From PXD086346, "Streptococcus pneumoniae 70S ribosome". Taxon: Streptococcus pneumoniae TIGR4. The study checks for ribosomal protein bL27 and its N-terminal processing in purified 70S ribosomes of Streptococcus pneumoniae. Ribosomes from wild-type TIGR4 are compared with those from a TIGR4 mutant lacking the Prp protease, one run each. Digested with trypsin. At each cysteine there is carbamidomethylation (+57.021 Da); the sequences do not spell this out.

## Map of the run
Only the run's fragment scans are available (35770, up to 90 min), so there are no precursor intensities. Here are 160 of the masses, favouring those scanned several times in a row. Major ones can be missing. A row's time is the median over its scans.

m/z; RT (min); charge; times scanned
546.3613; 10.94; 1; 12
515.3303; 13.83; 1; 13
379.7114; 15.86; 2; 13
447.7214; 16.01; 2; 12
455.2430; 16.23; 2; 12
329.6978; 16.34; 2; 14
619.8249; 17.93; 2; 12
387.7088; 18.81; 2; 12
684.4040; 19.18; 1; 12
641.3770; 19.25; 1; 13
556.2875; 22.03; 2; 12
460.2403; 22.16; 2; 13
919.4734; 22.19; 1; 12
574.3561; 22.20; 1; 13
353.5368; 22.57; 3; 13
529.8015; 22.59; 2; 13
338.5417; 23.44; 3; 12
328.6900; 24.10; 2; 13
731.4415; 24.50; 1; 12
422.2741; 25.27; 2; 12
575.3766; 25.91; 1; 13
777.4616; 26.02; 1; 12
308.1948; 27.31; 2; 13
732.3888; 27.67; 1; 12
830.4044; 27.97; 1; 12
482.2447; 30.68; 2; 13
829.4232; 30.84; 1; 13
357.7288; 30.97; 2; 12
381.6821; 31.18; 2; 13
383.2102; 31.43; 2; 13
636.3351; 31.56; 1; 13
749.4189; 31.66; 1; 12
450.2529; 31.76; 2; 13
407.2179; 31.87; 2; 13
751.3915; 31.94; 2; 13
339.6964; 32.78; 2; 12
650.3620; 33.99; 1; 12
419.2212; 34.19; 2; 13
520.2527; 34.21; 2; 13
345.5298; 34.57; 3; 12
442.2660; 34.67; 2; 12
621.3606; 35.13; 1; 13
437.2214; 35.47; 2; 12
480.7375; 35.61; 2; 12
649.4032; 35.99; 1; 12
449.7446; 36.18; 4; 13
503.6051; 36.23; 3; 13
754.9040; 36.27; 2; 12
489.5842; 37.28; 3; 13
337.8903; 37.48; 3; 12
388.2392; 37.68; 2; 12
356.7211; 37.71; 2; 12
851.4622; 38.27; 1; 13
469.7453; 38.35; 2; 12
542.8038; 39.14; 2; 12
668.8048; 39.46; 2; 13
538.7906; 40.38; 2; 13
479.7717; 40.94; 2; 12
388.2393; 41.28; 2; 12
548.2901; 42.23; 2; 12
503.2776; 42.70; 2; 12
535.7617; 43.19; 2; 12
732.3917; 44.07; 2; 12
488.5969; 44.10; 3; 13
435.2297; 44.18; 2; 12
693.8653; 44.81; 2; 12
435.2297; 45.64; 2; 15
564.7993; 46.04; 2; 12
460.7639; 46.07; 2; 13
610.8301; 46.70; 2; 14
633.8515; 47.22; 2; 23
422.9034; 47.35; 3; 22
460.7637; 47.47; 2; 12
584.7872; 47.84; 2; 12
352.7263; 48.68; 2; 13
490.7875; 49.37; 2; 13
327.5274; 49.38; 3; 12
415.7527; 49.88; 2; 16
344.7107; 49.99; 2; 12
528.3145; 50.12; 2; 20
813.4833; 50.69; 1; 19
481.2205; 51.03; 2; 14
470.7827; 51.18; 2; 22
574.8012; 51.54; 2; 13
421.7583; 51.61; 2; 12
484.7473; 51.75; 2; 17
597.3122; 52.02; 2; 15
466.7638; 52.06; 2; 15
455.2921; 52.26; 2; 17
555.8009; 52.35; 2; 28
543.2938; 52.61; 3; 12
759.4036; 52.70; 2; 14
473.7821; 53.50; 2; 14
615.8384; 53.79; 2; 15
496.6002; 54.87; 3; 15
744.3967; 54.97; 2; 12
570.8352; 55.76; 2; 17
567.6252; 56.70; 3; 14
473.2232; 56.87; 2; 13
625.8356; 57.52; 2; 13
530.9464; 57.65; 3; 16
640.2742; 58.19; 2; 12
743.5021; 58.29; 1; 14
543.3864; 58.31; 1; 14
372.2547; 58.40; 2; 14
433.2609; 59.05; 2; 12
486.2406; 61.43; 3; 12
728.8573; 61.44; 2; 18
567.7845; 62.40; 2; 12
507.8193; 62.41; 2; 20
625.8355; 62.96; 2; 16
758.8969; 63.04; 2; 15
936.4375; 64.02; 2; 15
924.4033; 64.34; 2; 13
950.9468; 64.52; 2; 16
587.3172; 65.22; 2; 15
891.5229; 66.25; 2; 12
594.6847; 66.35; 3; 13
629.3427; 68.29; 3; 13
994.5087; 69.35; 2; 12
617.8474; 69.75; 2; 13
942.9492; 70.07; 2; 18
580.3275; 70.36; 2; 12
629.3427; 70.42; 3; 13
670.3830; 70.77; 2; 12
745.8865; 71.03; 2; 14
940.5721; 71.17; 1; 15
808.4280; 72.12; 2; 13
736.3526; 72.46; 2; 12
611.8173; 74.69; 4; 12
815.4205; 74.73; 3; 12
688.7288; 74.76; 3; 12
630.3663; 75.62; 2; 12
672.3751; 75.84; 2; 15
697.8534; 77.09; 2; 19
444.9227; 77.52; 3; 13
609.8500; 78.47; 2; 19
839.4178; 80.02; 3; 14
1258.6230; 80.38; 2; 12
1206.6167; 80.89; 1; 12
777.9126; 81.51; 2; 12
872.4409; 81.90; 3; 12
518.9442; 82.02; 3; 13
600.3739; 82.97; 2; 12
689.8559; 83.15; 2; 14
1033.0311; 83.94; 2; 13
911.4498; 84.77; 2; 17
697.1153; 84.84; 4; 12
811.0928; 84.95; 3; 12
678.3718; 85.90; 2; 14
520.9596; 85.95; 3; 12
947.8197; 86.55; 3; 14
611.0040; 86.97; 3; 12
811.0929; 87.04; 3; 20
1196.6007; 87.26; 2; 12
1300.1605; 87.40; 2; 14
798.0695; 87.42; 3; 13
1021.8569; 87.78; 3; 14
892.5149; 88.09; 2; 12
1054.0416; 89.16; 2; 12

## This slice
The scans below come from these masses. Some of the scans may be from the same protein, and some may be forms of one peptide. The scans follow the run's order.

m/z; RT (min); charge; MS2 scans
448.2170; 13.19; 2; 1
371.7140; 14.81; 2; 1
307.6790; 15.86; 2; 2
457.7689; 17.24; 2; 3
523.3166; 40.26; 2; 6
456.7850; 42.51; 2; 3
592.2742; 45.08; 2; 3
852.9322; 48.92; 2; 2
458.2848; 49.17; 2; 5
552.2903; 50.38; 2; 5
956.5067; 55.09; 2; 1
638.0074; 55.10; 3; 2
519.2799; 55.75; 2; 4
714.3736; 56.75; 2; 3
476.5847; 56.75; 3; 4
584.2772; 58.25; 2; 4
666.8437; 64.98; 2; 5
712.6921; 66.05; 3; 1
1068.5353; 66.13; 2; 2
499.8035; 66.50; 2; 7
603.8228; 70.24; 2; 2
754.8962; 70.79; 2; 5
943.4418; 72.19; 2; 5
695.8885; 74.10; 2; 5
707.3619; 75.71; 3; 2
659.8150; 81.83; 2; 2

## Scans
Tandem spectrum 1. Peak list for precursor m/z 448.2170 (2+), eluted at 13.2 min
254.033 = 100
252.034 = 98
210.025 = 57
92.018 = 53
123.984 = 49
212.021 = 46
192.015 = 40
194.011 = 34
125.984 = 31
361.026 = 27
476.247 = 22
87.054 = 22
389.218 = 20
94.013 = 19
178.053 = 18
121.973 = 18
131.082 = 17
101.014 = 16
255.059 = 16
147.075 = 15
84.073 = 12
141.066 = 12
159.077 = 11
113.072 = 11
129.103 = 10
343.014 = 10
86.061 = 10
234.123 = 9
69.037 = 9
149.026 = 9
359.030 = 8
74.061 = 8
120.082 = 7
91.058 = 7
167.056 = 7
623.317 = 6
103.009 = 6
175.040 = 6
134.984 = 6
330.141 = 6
Putative peptide: GTNFSGGQK
Conf.: 0.90
Other contenders: none found
From: ABC transporter, ATP-binding/permease protein (SP_2075, A0A0H2USC5)
Peak assignments: 389.22 y4, 476.25 y5, 623.32 y6, 159.08 b2, 129.10 y1-H2O, 141.07 b2-H2O, 131.08 a2, 74.06 imm T, 87.05 imm N, 120.08 imm F

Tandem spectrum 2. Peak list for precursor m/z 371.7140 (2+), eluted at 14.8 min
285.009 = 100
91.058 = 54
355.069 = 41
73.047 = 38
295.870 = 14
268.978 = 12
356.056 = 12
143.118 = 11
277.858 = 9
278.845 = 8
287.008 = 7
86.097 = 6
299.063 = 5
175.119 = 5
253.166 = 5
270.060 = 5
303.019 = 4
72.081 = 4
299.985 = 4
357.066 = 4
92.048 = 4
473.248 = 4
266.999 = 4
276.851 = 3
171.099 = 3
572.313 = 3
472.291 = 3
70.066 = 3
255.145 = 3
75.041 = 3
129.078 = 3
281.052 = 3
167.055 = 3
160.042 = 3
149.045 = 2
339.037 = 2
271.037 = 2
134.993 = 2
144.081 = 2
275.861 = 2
Putative peptide: GIVSNPR
Conf.: 0.55
Other contenders: none found
From: ABC transporter, ATP-binding/permease protein (SP_2075, A0A0H2USC5), if the peptide is right
Peak assignments: 175.12 y1, 473.25 y4, 572.31 y5, 255.15 y2-NH3, 143.12 a2, 70.07 imm P, 72.08 imm V, 86.10 imm L/I

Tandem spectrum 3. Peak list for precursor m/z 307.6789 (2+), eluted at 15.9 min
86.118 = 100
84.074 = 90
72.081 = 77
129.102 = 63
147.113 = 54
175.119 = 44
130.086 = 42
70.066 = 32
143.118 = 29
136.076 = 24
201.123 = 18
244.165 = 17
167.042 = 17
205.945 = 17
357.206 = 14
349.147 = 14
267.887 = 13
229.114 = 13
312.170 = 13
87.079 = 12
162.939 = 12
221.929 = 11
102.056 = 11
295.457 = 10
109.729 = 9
Putative peptide: unidentified

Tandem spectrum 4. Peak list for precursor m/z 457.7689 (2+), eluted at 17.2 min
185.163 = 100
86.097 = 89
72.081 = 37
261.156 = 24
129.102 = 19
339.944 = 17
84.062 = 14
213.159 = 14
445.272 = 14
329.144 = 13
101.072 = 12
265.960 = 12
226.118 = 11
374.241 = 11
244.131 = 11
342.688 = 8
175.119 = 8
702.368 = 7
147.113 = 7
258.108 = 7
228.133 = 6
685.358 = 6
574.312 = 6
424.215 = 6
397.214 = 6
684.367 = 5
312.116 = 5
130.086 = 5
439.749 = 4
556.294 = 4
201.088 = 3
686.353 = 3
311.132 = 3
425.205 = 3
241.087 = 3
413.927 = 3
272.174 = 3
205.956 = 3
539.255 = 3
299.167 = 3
Putative peptide: LVQEALNK
Conf.: 0.99
Other contenders: none found
From: ABC transporter, ATP-binding/permease protein (SP_2075, A0A0H2USC5)
Peak assignments: 147.11 y1, 261.16 y2, 374.24 y3, 445.27 y4, 574.31 y5, 702.37 y6, 213.16 b2, 129.10 y1-H2O, 130.09 y1-NH3, 244.13 y2-NH3, 684.37 y6-H2O, 685.36 y6-NH3, 342.69 y6-H2O^2, 185.16 a2, 201.09 EA internal, 228.13 VQ internal, 258.11 QE internal, 311.13 QEA-H2O internal, 329.14 QEA internal, 72.08 imm V, 86.10 imm L/I, 101.07 imm Q

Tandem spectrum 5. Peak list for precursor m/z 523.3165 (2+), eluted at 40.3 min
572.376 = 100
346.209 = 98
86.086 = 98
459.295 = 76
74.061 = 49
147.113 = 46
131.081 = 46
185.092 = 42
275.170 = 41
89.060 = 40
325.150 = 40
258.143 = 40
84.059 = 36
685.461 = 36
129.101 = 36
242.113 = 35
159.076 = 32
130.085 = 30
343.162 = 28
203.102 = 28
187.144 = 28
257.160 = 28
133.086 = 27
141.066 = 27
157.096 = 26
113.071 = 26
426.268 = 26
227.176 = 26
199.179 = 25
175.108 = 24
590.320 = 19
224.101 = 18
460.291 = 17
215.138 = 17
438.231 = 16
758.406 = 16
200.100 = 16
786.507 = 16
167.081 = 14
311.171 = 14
Putative peptide: GTTTIIIAQK
Conf.: 0.99
Other contenders: none found
From: ABC transporter, ATP-binding/permease protein (SP_2075, A0A0H2USC5)
Peak assignments: 147.11 y1, 275.17 y2, 346.21 y3, 459.30 y4, 572.38 y5, 685.46 y6, 786.51 y7, 159.08 b2, 129.10 y1-H2O, 130.09 y1-NH3, 257.16 y2-H2O, 258.14 y2-NH3, 141.07 b2-H2O, 242.11 b3-H2O, 343.16 b4-H2O, 131.08 a2, 175.11 TT-CO internal, 185.09 TT-H2O internal, 187.14 TI-CO internal, 199.18 II-CO internal, 203.10 TT internal, 215.14 TI internal, 227.18 II internal, 426.27 IIAQ internal, 74.06 imm T

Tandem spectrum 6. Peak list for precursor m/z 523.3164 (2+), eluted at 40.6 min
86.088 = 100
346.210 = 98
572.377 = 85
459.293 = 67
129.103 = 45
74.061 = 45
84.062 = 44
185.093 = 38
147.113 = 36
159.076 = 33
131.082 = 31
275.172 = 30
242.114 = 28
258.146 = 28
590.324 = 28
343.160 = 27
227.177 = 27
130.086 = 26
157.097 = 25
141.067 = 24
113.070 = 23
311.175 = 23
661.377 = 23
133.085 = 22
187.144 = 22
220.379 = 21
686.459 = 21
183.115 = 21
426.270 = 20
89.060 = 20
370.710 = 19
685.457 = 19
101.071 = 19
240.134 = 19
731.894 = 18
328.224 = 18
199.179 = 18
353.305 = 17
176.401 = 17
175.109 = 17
The same precursor as scan 5 and at about the same time. Recurring here: scan 5's b2, y1, y2, y3, y4, y5 and y6.
Putative peptide: GTTTIIIAQK
Conf.: 0.99
Other contenders: none found
From: ABC transporter, ATP-binding/permease protein (SP_2075, A0A0H2USC5)
Peak assignments: 147.11 y1, 275.17 y2, 346.21 y3, 459.29 y4, 572.38 y5, 685.46 y6, 159.08 b2, 129.10 y1-H2O, 130.09 y1-NH3, 258.15 y2-NH3, 141.07 b2-H2O, 242.11 b3-H2O, 343.16 b4-H2O, 131.08 a2, 199.18 II-CO internal, 227.18 II internal, 328.22 TII internal, 426.27 IIAQ internal, 74.06 imm T, 101.07 imm Q

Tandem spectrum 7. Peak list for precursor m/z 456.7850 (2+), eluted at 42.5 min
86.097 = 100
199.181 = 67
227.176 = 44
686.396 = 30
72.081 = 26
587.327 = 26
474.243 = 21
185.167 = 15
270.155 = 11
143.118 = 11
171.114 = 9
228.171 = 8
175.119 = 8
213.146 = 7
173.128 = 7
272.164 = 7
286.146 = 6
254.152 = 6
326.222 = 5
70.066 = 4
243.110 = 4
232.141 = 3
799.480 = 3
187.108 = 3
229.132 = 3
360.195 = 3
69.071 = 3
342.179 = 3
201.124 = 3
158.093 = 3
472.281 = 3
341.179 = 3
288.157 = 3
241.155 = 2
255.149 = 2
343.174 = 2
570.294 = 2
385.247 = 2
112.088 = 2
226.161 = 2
Putative peptide: ILVLNQGR
Conf.: 0.99
Other contenders: none found
From: ABC transporter, ATP-binding/permease protein (SP_2075, A0A0H2USC5)
Peak assignments: 175.12 y1, 232.14 y2, 474.24 y4, 587.33 y5, 686.40 y6, 799.48 y7, 227.18 b2, 158.09 y1-NH3, 343.17 y3-NH3, 199.18 a2, 243.11 NQ internal, 72.08 imm V, 86.10 imm L/I, 112.09 imm R-NH3

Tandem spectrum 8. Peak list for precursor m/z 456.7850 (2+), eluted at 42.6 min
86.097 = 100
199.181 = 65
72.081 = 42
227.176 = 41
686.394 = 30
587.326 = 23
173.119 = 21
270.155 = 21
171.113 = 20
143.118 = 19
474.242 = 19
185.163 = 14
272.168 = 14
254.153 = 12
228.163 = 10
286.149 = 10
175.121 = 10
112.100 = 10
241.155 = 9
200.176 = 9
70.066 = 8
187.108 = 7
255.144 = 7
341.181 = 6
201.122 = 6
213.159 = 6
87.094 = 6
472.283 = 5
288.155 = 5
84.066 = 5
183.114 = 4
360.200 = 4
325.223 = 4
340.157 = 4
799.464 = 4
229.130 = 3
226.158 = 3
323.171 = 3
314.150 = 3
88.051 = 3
The same precursor as scan 7 and at about the same time. Recurring here: scan 7's b2, y1, y4, y5 and y6.
Putative peptide: ILVLNQGR
Conf.: 0.99
Other contenders: none found
From: ABC transporter, ATP-binding/permease protein (SP_2075, A0A0H2USC5)
Peak assignments: 175.12 y1, 360.20 y3, 474.24 y4, 587.33 y5, 686.39 y6, 227.18 b2, 199.18 a2, 185.16 LV-CO internal, 213.16 LV internal, 72.08 imm V, 86.10 imm L/I

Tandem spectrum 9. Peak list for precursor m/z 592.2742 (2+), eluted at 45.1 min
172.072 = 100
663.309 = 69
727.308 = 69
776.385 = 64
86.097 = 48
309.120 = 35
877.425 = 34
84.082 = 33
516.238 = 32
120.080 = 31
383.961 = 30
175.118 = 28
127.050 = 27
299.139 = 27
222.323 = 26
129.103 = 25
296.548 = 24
Putative peptide: GNATLFEM(ox)ER
Conf.: 0.90
Other contenders: none found
From: ABC transporter, ATP-binding/permease protein (SP_2075, A0A0H2USC5)
Peak assignments: 175.12 y1, 727.31 y5, 172.07 b2, 516.24 y4-CH4SO, 663.31 y5-CH4SO, 86.10 imm L/I, 120.08 imm F

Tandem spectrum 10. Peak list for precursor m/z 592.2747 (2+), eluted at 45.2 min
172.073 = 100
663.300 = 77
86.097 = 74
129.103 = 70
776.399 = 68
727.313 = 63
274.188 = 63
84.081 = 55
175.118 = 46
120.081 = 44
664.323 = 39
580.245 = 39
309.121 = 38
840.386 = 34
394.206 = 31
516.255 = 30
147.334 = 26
Same precursor as scan 9 and at about the same time. The peaks in common include that scan's b2, y1 and y5.
Putative peptide: GNATLFEM(ox)ER
Conf.: 0.99
Other contenders: none found
From: ABC transporter, ATP-binding/permease protein (SP_2075, A0A0H2USC5)
Peak assignments: 175.12 y1, 580.25 y4, 727.31 y5, 840.39 y6, 172.07 b2, 776.40 y6-CH4SO, 86.10 imm L/I, 120.08 imm F

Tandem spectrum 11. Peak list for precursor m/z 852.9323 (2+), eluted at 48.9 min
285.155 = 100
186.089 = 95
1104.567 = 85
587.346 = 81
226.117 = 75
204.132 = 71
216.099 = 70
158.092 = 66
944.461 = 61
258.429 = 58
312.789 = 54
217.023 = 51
Putative peptide: NAVTNTPQYEGGVGIGK
Conf.: 0.90
Other contenders: none found
From: LicD2 protein (licD2, A0A0H2UQI0)
Peak assignments: 204.13 y2, 587.35 y7, 1104.57 y11, 186.09 b2, 285.16 b3, 158.09 a2, 216.10 TN internal, 226.12 PQ internal

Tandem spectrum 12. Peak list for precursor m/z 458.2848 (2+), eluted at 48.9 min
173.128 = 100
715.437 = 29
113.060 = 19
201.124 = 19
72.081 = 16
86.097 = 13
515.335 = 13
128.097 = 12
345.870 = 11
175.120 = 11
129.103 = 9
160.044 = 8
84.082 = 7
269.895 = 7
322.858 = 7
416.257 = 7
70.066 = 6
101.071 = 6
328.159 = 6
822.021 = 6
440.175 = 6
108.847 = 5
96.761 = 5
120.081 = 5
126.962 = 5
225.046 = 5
Putative peptide: TVSIVLQR
Conf.: 0.95
Other contenders: none found
From: ABC transporter, ATP-binding/permease protein (SP_2075, A0A0H2USC5)
Peak assignments: 175.12 y1, 416.26 y3, 515.34 y4, 715.44 y6, 201.12 b2, 173.13 a2, 72.08 imm V, 86.10 imm L/I, 101.07 imm Q

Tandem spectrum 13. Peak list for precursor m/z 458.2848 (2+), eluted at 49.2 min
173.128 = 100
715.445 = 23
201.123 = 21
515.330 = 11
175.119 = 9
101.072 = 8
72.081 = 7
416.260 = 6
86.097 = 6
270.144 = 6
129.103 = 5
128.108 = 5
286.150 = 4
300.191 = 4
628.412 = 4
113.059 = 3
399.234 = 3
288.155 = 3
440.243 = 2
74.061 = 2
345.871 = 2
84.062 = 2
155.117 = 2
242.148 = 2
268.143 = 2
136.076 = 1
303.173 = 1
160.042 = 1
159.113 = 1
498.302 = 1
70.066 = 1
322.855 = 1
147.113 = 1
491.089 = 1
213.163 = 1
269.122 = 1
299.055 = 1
Same precursor as scan 12 and at about the same time. The peaks in common include that scan's b2, y1, y3, y4 and y6.
Putative peptide: TVSIVLQR
Conf.: 0.99
Other contenders: none found
From: ABC transporter, ATP-binding/permease protein (SP_2075, A0A0H2USC5)
Peak assignments: 175.12 y1, 303.17 y2, 416.26 y3, 515.33 y4, 628.41 y5, 715.45 y6, 201.12 b2, 288.16 b3, 286.15 y2-NH3, 399.23 y3-NH3, 498.30 y4-NH3, 270.14 b3-H2O, 74.06 a1, 173.13 a2, 242.15 LQ internal, 300.19 VSI internal, 72.08 imm V, 86.10 imm L/I, 101.07 imm Q

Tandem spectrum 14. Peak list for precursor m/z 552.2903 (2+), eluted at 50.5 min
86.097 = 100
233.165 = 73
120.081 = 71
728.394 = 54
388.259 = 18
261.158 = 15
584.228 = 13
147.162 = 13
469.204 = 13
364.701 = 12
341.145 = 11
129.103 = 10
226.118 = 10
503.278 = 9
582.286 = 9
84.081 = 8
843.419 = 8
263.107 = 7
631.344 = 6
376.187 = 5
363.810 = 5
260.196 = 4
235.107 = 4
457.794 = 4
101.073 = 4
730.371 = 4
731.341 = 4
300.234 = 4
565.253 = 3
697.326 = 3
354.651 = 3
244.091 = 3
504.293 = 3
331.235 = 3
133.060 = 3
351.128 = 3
Putative peptide: LFDPQDGAIK
Conf.: 0.99
Other contenders: none found
From: ABC transporter, ATP-binding/permease protein (SP_2075, A0A0H2USC5)
Peak assignments: 260.20 y2, 331.24 y3, 388.26 y4, 503.28 y5, 631.34 y6, 728.39 y7, 364.70 y7^2, 843.42 y8, 261.16 b2, 376.19 b3, 129.10 y1-H2O, 233.17 a2, 226.12 PQ internal, 244.09 QD internal, 341.15 DPQ internal, 469.20 PQDGA internal, 582.29 PQDGAI internal, 84.08 imm K-NH3, 86.10 imm L/I, 120.08 imm F

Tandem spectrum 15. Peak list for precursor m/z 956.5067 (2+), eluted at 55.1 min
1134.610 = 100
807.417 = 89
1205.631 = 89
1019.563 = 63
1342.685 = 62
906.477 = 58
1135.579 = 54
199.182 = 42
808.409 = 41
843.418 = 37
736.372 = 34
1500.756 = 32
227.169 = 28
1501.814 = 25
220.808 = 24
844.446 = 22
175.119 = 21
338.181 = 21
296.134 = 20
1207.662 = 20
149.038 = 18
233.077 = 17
Putative peptide: LIGQGTHADLVANNAVYR
Conf.: 0.99
Other contenders: none found
From: ABC transporter, ATP-binding/permease protein (SP_2075, A0A0H2USC5)
Peak assignments: 175.12 y1, 338.18 y2, 736.37 y6, 807.42 y7, 906.48 y8, 1019.56 y9, 1205.63 y11, 1342.69 y12, 1500.76 y14, 843.42 y16^2, 199.18 a2, 296.13 GTH internal

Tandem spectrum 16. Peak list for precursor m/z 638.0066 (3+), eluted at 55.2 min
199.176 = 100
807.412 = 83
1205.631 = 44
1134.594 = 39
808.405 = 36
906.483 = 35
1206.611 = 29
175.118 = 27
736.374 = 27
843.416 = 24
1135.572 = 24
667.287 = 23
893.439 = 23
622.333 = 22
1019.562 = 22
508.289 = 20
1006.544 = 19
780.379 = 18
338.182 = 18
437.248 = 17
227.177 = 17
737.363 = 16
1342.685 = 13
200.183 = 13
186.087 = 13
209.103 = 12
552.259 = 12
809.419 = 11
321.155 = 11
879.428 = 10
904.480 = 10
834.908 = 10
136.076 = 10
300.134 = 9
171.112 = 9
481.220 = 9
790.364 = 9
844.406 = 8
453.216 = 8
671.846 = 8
Same neutral mass as scan 15, at another charge and at about the same time. Recurring here: scan 15's y2, y6, y7, y8, y9, y11, y12 and y16^2.
Putative peptide: LIGQGTHADLVANNAVYR
Conf.: 0.99
Other contenders: none found
From: ABC transporter, ATP-binding/permease protein (SP_2075, A0A0H2USC5)
Peak assignments: 175.12 y1, 338.18 y2, 437.25 y3, 508.29 y4, 622.33 y5, 736.37 y6, 807.41 y7, 906.48 y8, 1019.56 y9, 1134.59 y10, 1205.63 y11, 1342.69 y12, 671.85 y12^2, 843.42 y16^2, 227.18 b2, 893.44 b9, 1006.54 b10, 321.16 y2-NH3, 834.91 y16-NH3^2, 171.11 IG internal, 186.09 GQ internal, 209.10 HA internal, 136.08 imm Y

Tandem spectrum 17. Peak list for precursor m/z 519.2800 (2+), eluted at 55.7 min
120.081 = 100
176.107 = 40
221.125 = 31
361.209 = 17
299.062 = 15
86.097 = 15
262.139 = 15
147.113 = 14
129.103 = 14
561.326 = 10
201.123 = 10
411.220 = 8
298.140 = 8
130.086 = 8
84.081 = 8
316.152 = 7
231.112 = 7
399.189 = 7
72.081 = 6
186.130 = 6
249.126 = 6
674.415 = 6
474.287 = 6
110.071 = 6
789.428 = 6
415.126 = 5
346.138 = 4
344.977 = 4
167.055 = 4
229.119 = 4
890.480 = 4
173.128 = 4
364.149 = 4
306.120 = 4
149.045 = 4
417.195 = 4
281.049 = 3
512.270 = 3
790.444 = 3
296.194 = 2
Putative peptide: FTDLSIVDK
Conf.: 0.99
Other contenders: none found
From: LicD2 protein (licD2, A0A0H2UQI0)
Peak assignments: 147.11 y1, 262.14 y2, 361.21 y3, 474.29 y4, 561.33 y5, 674.42 y6, 789.43 y7, 890.48 y8, 249.13 b2, 364.15 b3, 129.10 y1-H2O, 130.09 y1-NH3, 231.11 b2-H2O, 346.14 b3-H2O, 221.13 a2, 173.13 LS-CO internal, 201.12 LS internal, 229.12 DL internal, 298.14 DLS-H2O internal, 316.15 DLS internal, 417.20 TDLS internal, 72.08 imm V, 84.08 imm K-NH3, 86.10 imm L/I, 120.08 imm F

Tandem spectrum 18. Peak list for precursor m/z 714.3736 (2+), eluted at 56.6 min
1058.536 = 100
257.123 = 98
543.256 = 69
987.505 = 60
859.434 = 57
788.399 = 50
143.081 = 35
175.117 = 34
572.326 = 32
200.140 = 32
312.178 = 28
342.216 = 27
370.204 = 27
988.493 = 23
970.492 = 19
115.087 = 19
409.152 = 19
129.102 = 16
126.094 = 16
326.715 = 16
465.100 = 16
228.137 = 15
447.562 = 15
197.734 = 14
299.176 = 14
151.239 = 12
Putative peptide: AANIAQASEFIHR
Conf.: 0.99
Other contenders: none found
From: ABC transporter, ATP-binding/permease protein (SP_2075, A0A0H2USC5)
Peak assignments: 175.12 y1, 312.18 y2, 572.33 y4, 788.40 y6, 859.43 y7, 987.51 y8, 1058.54 y9, 143.08 b2, 257.12 b3, 370.20 b4, 115.09 a2

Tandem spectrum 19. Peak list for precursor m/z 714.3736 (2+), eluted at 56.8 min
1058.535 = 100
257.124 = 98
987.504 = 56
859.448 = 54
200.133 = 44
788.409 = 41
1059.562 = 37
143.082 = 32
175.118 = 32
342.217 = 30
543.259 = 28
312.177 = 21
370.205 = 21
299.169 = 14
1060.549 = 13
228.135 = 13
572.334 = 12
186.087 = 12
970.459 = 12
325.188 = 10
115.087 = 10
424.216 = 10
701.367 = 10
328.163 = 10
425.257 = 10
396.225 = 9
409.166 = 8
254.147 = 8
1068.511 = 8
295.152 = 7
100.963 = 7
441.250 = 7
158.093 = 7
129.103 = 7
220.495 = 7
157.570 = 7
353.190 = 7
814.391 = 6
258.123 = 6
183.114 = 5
The same precursor as scan 18 and at about the same time. The peaks in common include that scan's b4, y1, y2, y4, y6, y7, y8 and y9.
Putative peptide: AANIAQASEFIHR
Conf.: 0.99
Other contenders: none found
From: ABC transporter, ATP-binding/permease protein (SP_2075, A0A0H2USC5)
Peak assignments: 175.12 y1, 312.18 y2, 425.26 y3, 572.33 y4, 701.37 y5, 788.41 y6, 859.45 y7, 987.50 y8, 1058.54 y9, 143.08 b2, 257.12 b3, 370.21 b4, 441.25 b5, 158.09 y1-NH3, 295.15 y2-NH3, 970.46 y8-NH3, 424.22 b5-NH3, 115.09 a2, 186.09 AN internal, 228.14 NI internal, 299.17 ANI internal

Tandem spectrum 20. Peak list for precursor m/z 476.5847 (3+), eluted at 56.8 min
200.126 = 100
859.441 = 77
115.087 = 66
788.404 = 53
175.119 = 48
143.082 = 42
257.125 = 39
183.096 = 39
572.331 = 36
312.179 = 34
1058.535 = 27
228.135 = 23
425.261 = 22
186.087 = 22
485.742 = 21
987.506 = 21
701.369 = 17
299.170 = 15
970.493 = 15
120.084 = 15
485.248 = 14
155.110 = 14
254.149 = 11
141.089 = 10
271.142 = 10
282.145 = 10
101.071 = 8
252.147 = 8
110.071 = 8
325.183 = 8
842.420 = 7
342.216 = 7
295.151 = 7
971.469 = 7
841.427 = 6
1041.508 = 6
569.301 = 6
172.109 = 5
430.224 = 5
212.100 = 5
Same neutral mass as scan 18, in a different charge state and at about the same time. Shared peaks include that scan's b3, y1, y2, y4, y6, y7, y8 and y9.
Putative peptide: AANIAQASEFIHR
Conf.: 0.99
Other contenders: none found
From: ABC transporter, ATP-binding/permease protein (SP_2075, A0A0H2USC5)
Peak assignments: 175.12 y1, 312.18 y2, 425.26 y3, 572.33 y4, 701.37 y5, 788.40 y6, 859.44 y7, 430.22 y7^2, 987.51 y8, 1058.54 y9, 143.08 b2, 257.13 b3, 569.30 b6, 295.15 y2-NH3, 841.43 y7-H2O, 842.42 y7-NH3, 485.25 y8-H2O^2, 485.74 y8-NH3^2, 1041.51 y9-NH3, 115.09 a2, 186.09 AN internal, 228.14 NI internal, 271.14 AQA internal, 299.17 ANI internal, 101.07 imm Q, 110.07 imm H

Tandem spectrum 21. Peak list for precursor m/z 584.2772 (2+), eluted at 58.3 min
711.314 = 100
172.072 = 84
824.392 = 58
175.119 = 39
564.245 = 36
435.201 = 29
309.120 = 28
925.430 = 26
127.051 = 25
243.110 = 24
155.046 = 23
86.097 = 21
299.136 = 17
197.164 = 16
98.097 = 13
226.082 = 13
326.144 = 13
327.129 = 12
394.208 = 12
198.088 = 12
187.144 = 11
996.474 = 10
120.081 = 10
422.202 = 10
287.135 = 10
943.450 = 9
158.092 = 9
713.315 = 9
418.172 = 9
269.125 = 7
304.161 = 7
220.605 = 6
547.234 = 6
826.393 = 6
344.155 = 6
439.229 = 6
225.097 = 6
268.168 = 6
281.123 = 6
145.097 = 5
Compared with scan 9, this peptide measures about 15.99 Da lighter. The peaks in common include that scan's b2 and y1. Shifted by that mass: scan 9's y5 to 711.31.
Putative peptide: GNATLFEMER
Conf.: 0.99
Other contenders: none found
From: ABC transporter, ATP-binding/permease protein (SP_2075, A0A0H2USC5)
Peak assignments: 175.12 y1, 304.16 y2, 435.20 y3, 564.25 y4, 711.31 y5, 824.39 y6, 925.43 y7, 996.47 y8, 172.07 b2, 243.11 b3, 344.16 b4, 158.09 y1-NH3, 287.14 y2-NH3, 418.17 y3-NH3, 155.05 b2-NH3, 225.10 b3-H2O, 226.08 b3-NH3, 326.14 b4-H2O, 327.13 b4-NH3, 439.23 b5-H2O, 86.10 imm L/I, 120.08 imm F

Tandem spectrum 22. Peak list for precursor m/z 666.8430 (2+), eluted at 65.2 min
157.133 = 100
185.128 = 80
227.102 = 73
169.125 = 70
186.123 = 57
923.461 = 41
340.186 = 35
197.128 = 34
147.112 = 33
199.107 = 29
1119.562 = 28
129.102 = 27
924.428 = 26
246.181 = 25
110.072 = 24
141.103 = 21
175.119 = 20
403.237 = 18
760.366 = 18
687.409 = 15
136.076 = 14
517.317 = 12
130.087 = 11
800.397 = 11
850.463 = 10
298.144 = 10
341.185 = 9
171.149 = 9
Putative peptide: none found

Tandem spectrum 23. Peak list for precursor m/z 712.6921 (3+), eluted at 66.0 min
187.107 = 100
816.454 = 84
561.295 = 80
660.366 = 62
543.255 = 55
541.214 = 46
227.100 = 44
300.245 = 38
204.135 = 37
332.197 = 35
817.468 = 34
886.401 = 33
Putative peptide: DVSFTIEPGQM(ox)VGVVGATGAGK
Conf.: 0.60
Other contenders: none found
From: ABC transporter, ATP-binding/permease protein (SP_2075, A0A0H2USC5), if the peptide is right
Peak assignments: 204.14 y2, 332.20 y4, 561.30 y7, 660.37 y8, 816.45 y10, 187.11 a2, 227.10 EP internal

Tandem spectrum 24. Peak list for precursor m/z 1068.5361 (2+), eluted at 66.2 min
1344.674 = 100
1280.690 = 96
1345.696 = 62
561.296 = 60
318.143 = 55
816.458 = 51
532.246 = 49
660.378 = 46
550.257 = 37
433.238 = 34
Putative peptide: DVSFTIEPGQM(ox)VGVVGATGAGK
Conf.: 0.90
Other contenders: none found
From: ABC transporter, ATP-binding/permease protein (SP_2075, A0A0H2USC5)
Peak assignments: 433.24 y5, 561.30 y7, 660.38 y8, 816.46 y10, 1344.67 y15, 550.26 b5, 1280.69 y15-CH4SO, 532.25 b5-H2O

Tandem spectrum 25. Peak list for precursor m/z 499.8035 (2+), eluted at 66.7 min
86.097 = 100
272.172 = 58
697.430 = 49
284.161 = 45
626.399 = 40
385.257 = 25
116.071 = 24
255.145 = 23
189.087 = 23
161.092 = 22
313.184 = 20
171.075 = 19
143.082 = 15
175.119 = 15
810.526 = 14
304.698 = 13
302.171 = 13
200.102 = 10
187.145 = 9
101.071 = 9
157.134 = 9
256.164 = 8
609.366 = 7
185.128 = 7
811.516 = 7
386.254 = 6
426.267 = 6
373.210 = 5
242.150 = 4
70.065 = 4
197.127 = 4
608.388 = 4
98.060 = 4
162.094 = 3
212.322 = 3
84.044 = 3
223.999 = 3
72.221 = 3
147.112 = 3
Putative peptide: STLAQLIPR
Conf.: 0.99
Other contenders: none found
From: ABC transporter, ATP-binding/permease protein (SP_2075, A0A0H2USC5)
Peak assignments: 175.12 y1, 272.17 y2, 385.26 y3, 626.40 y5, 697.43 y6, 810.53 y7, 189.09 b2, 302.17 b3, 373.21 b4, 255.15 y2-NH3, 609.37 y5-NH3, 171.08 b2-H2O, 284.16 b3-H2O, 161.09 a2, 157.13 LA-CO internal, 185.13 LA internal, 200.10 AQ internal, 242.15 QL internal, 70.07 imm P, 84.04 imm Q-NH3, 86.10 imm L/I, 101.07 imm Q, 162.09 a2 13C

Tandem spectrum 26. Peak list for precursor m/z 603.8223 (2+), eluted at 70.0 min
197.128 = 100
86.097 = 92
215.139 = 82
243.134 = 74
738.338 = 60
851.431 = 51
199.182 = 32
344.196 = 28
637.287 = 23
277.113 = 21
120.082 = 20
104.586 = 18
Putative peptide: ELILTEFEGR
Conf.: 0.90
Other contenders: none found
From: LicD2 protein (licD2, A0A0H2UQI0)
Peak assignments: 637.29 y5, 738.34 y6, 851.43 y7, 243.13 b2, 215.14 a2, 86.10 imm L/I, 120.08 imm F

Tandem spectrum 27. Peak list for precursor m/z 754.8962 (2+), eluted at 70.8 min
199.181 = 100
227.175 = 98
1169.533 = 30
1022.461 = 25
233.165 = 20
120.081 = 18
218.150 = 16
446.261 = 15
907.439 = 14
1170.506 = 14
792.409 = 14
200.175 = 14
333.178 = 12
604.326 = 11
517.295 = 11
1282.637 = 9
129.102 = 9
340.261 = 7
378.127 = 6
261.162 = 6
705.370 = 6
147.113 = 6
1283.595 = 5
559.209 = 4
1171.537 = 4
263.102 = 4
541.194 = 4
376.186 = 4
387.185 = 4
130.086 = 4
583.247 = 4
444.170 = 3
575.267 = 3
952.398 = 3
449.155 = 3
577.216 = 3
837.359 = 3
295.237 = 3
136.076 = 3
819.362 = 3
Putative peptide: ILIFDDSTSALDAK
Conf.: 0.99
Other contenders: none found
From: ABC transporter, ATP-binding/permease protein (SP_2075, A0A0H2USC5)
Peak assignments: 147.11 y1, 218.15 y2, 333.18 y3, 446.26 y4, 517.30 y5, 604.33 y6, 705.37 y7, 792.41 y8, 907.44 y9, 1022.46 y10, 1169.53 y11, 227.18 b2, 340.26 b3, 129.10 y1-H2O, 130.09 y1-NH3, 199.18 a2, 233.17 IF-CO internal, 261.16 IF internal, 263.10 FD internal, 376.19 IFD internal, 378.13 FDD internal, 387.19 SALD internal, 120.08 imm F

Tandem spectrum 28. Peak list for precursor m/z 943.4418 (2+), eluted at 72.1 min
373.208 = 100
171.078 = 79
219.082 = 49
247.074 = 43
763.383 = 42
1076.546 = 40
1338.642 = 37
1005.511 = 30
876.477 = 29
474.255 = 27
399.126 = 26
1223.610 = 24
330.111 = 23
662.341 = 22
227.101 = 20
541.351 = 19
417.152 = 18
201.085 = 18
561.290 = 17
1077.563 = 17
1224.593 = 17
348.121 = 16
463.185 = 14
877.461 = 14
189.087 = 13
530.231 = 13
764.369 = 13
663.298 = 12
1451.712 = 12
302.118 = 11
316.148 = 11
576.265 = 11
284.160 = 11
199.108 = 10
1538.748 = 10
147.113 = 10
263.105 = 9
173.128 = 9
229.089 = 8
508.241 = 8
Putative peptide: no reliable match

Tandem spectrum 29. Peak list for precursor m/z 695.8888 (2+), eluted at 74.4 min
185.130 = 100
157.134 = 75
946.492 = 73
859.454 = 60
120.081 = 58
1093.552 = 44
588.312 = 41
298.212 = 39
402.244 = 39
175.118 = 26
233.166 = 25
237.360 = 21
Putative peptide: AILFSGTIADNLR
Conf.: 0.99
Other contenders: none found
From: ABC transporter, ATP-binding/permease protein (SP_2075, A0A0H2USC5)
Peak assignments: 175.12 y1, 402.24 y3, 588.31 y5, 859.45 y8, 946.49 y9, 1093.55 y10, 185.13 b2, 298.21 b3, 157.13 a2, 120.08 imm F

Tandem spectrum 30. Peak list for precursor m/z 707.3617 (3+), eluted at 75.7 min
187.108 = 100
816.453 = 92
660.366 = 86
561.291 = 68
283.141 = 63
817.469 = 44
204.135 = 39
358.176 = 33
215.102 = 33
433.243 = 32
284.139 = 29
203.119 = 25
Relative to scan 24, the neutral mass is about 15.99 Da lighter. The peaks in common include scan 24's y5, y7, y8 and y10.
Putative peptide: DVSFTIEPGQMVGVVGATGAGK
Conf.: 0.90
Other contenders: none found
From: ABC transporter, ATP-binding/permease protein (SP_2075, A0A0H2USC5)
Peak assignments: 204.14 y2, 433.24 y5, 561.29 y7, 660.37 y8, 816.45 y10, 215.10 b2, 187.11 a2, 283.14 PGQ internal

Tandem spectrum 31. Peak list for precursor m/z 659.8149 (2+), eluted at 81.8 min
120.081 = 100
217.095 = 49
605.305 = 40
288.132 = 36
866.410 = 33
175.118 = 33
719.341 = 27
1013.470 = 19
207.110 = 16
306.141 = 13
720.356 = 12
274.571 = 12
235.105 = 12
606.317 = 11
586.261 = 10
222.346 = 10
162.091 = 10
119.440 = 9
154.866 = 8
Putative peptide: FSAFFNPFADR
Conf.: 0.99
Other contenders: none found
From: Probable peptidoglycan glycosyltransferase FtsW (SP_1067, A0A0H2UPV4)
Peak assignments: 175.12 y1, 605.31 y5, 719.34 y6, 866.41 y7, 1013.47 y8, 235.11 b2, 306.14 b3, 217.10 b2-H2O, 288.13 b3-H2O, 207.11 a2, 120.08 imm F

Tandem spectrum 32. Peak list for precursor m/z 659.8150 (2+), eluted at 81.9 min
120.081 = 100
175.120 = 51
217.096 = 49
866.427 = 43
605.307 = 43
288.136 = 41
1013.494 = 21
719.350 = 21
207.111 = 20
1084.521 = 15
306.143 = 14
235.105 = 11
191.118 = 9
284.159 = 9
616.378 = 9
Same precursor as scan 31 and at about the same time. Shared peaks include that scan's b2, b3, y1, y5, y6 and y7.
Putative peptide: FSAFFNPFADR
Conf.: 0.99
Other contenders: none found
From: Probable peptidoglycan glycosyltransferase FtsW (SP_1067, A0A0H2UPV4)
Peak assignments: 175.12 y1, 605.31 y5, 719.35 y6, 866.43 y7, 1013.49 y8, 1084.52 y9, 235.11 b2, 306.14 b3, 217.10 b2-H2O, 288.14 b3-H2O, 207.11 a2, 120.08 imm F

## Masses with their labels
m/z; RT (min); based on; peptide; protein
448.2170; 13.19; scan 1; GTNFSGGQK; ABC transporter, ATP-binding/permease protein (A0A0H2USC5)
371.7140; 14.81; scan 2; GIVSNPR (uncertain); ABC transporter, ATP-binding/permease protein (A0A0H2USC5), if the peptide is right
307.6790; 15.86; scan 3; unlabelled; -
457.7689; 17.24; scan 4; LVQEALNK; ABC transporter, ATP-binding/permease protein (A0A0H2USC5)
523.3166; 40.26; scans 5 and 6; GTTTIIIAQK; ABC transporter, ATP-binding/permease protein (A0A0H2USC5)
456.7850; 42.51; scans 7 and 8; ILVLNQGR; ABC transporter, ATP-binding/permease protein (A0A0H2USC5)
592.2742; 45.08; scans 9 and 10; GNATLFEM(ox)ER; ABC transporter, ATP-binding/permease protein (A0A0H2USC5)
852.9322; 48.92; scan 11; NAVTNTPQYEGGVGIGK; licD2
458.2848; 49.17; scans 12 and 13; TVSIVLQR; ABC transporter, ATP-binding/permease protein (A0A0H2USC5)
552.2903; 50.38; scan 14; LFDPQDGAIK; ABC transporter, ATP-binding/permease protein (A0A0H2USC5)
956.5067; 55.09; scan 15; LIGQGTHADLVANNAVYR; ABC transporter, ATP-binding/permease protein (A0A0H2USC5)
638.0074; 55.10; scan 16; LIGQGTHADLVANNAVYR; ABC transporter, ATP-binding/permease protein (A0A0H2USC5)
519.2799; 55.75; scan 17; FTDLSIVDK; licD2
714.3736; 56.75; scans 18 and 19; AANIAQASEFIHR; ABC transporter, ATP-binding/permease protein (A0A0H2USC5)
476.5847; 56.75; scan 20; AANIAQASEFIHR; ABC transporter, ATP-binding/permease protein (A0A0H2USC5)
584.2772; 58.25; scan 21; GNATLFEMER; ABC transporter, ATP-binding/permease protein (A0A0H2USC5)
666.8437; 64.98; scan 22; unlabelled; -
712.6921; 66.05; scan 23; DVSFTIEPGQM(ox)VGVVGATGAGK (uncertain); ABC transporter, ATP-binding/permease protein (A0A0H2USC5), if the peptide is right
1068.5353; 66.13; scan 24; DVSFTIEPGQM(ox)VGVVGATGAGK; ABC transporter, ATP-binding/permease protein (A0A0H2USC5)
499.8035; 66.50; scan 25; STLAQLIPR; ABC transporter, ATP-binding/permease protein (A0A0H2USC5)
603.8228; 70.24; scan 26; ELILTEFEGR; licD2
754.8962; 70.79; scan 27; ILIFDDSTSALDAK; ABC transporter, ATP-binding/permease protein (A0A0H2USC5)
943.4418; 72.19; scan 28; unlabelled; -
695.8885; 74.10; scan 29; AILFSGTIADNLR; ABC transporter, ATP-binding/permease protein (A0A0H2USC5)
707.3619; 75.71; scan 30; DVSFTIEPGQMVGVVGATGAGK; ABC transporter, ATP-binding/permease protein (A0A0H2USC5)
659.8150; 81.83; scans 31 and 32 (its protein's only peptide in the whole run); FSAFFNPFADR; Probable peptidoglycan glycosyltransferase FtsW (A0A0H2UPV4) (rests on one peptide)

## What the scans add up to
- Scans 1, 4, 5, 6, 7, 8, 9, 10, 12, 13, 14, 15, 16, 18, 19, 20, 21, 24, 25, 27, 29 and 30: 13 peptides of ABC transporter, ATP-binding/permease protein (SP_2075, A0A0H2USC5). These scans cover residues 346-386, 403-423, 427-449, 462-470, 485-498, 502-509, 513-522 and 532-557 of its 564 residues. Scans 2 and 23 may belong here too.
- Scans 11, 17 and 26: 3 peptides of LicD2 protein (licD2, A0A0H2UQI0). These scans cover residues 126-134, 189-205 and 219-228 of its 269 residues.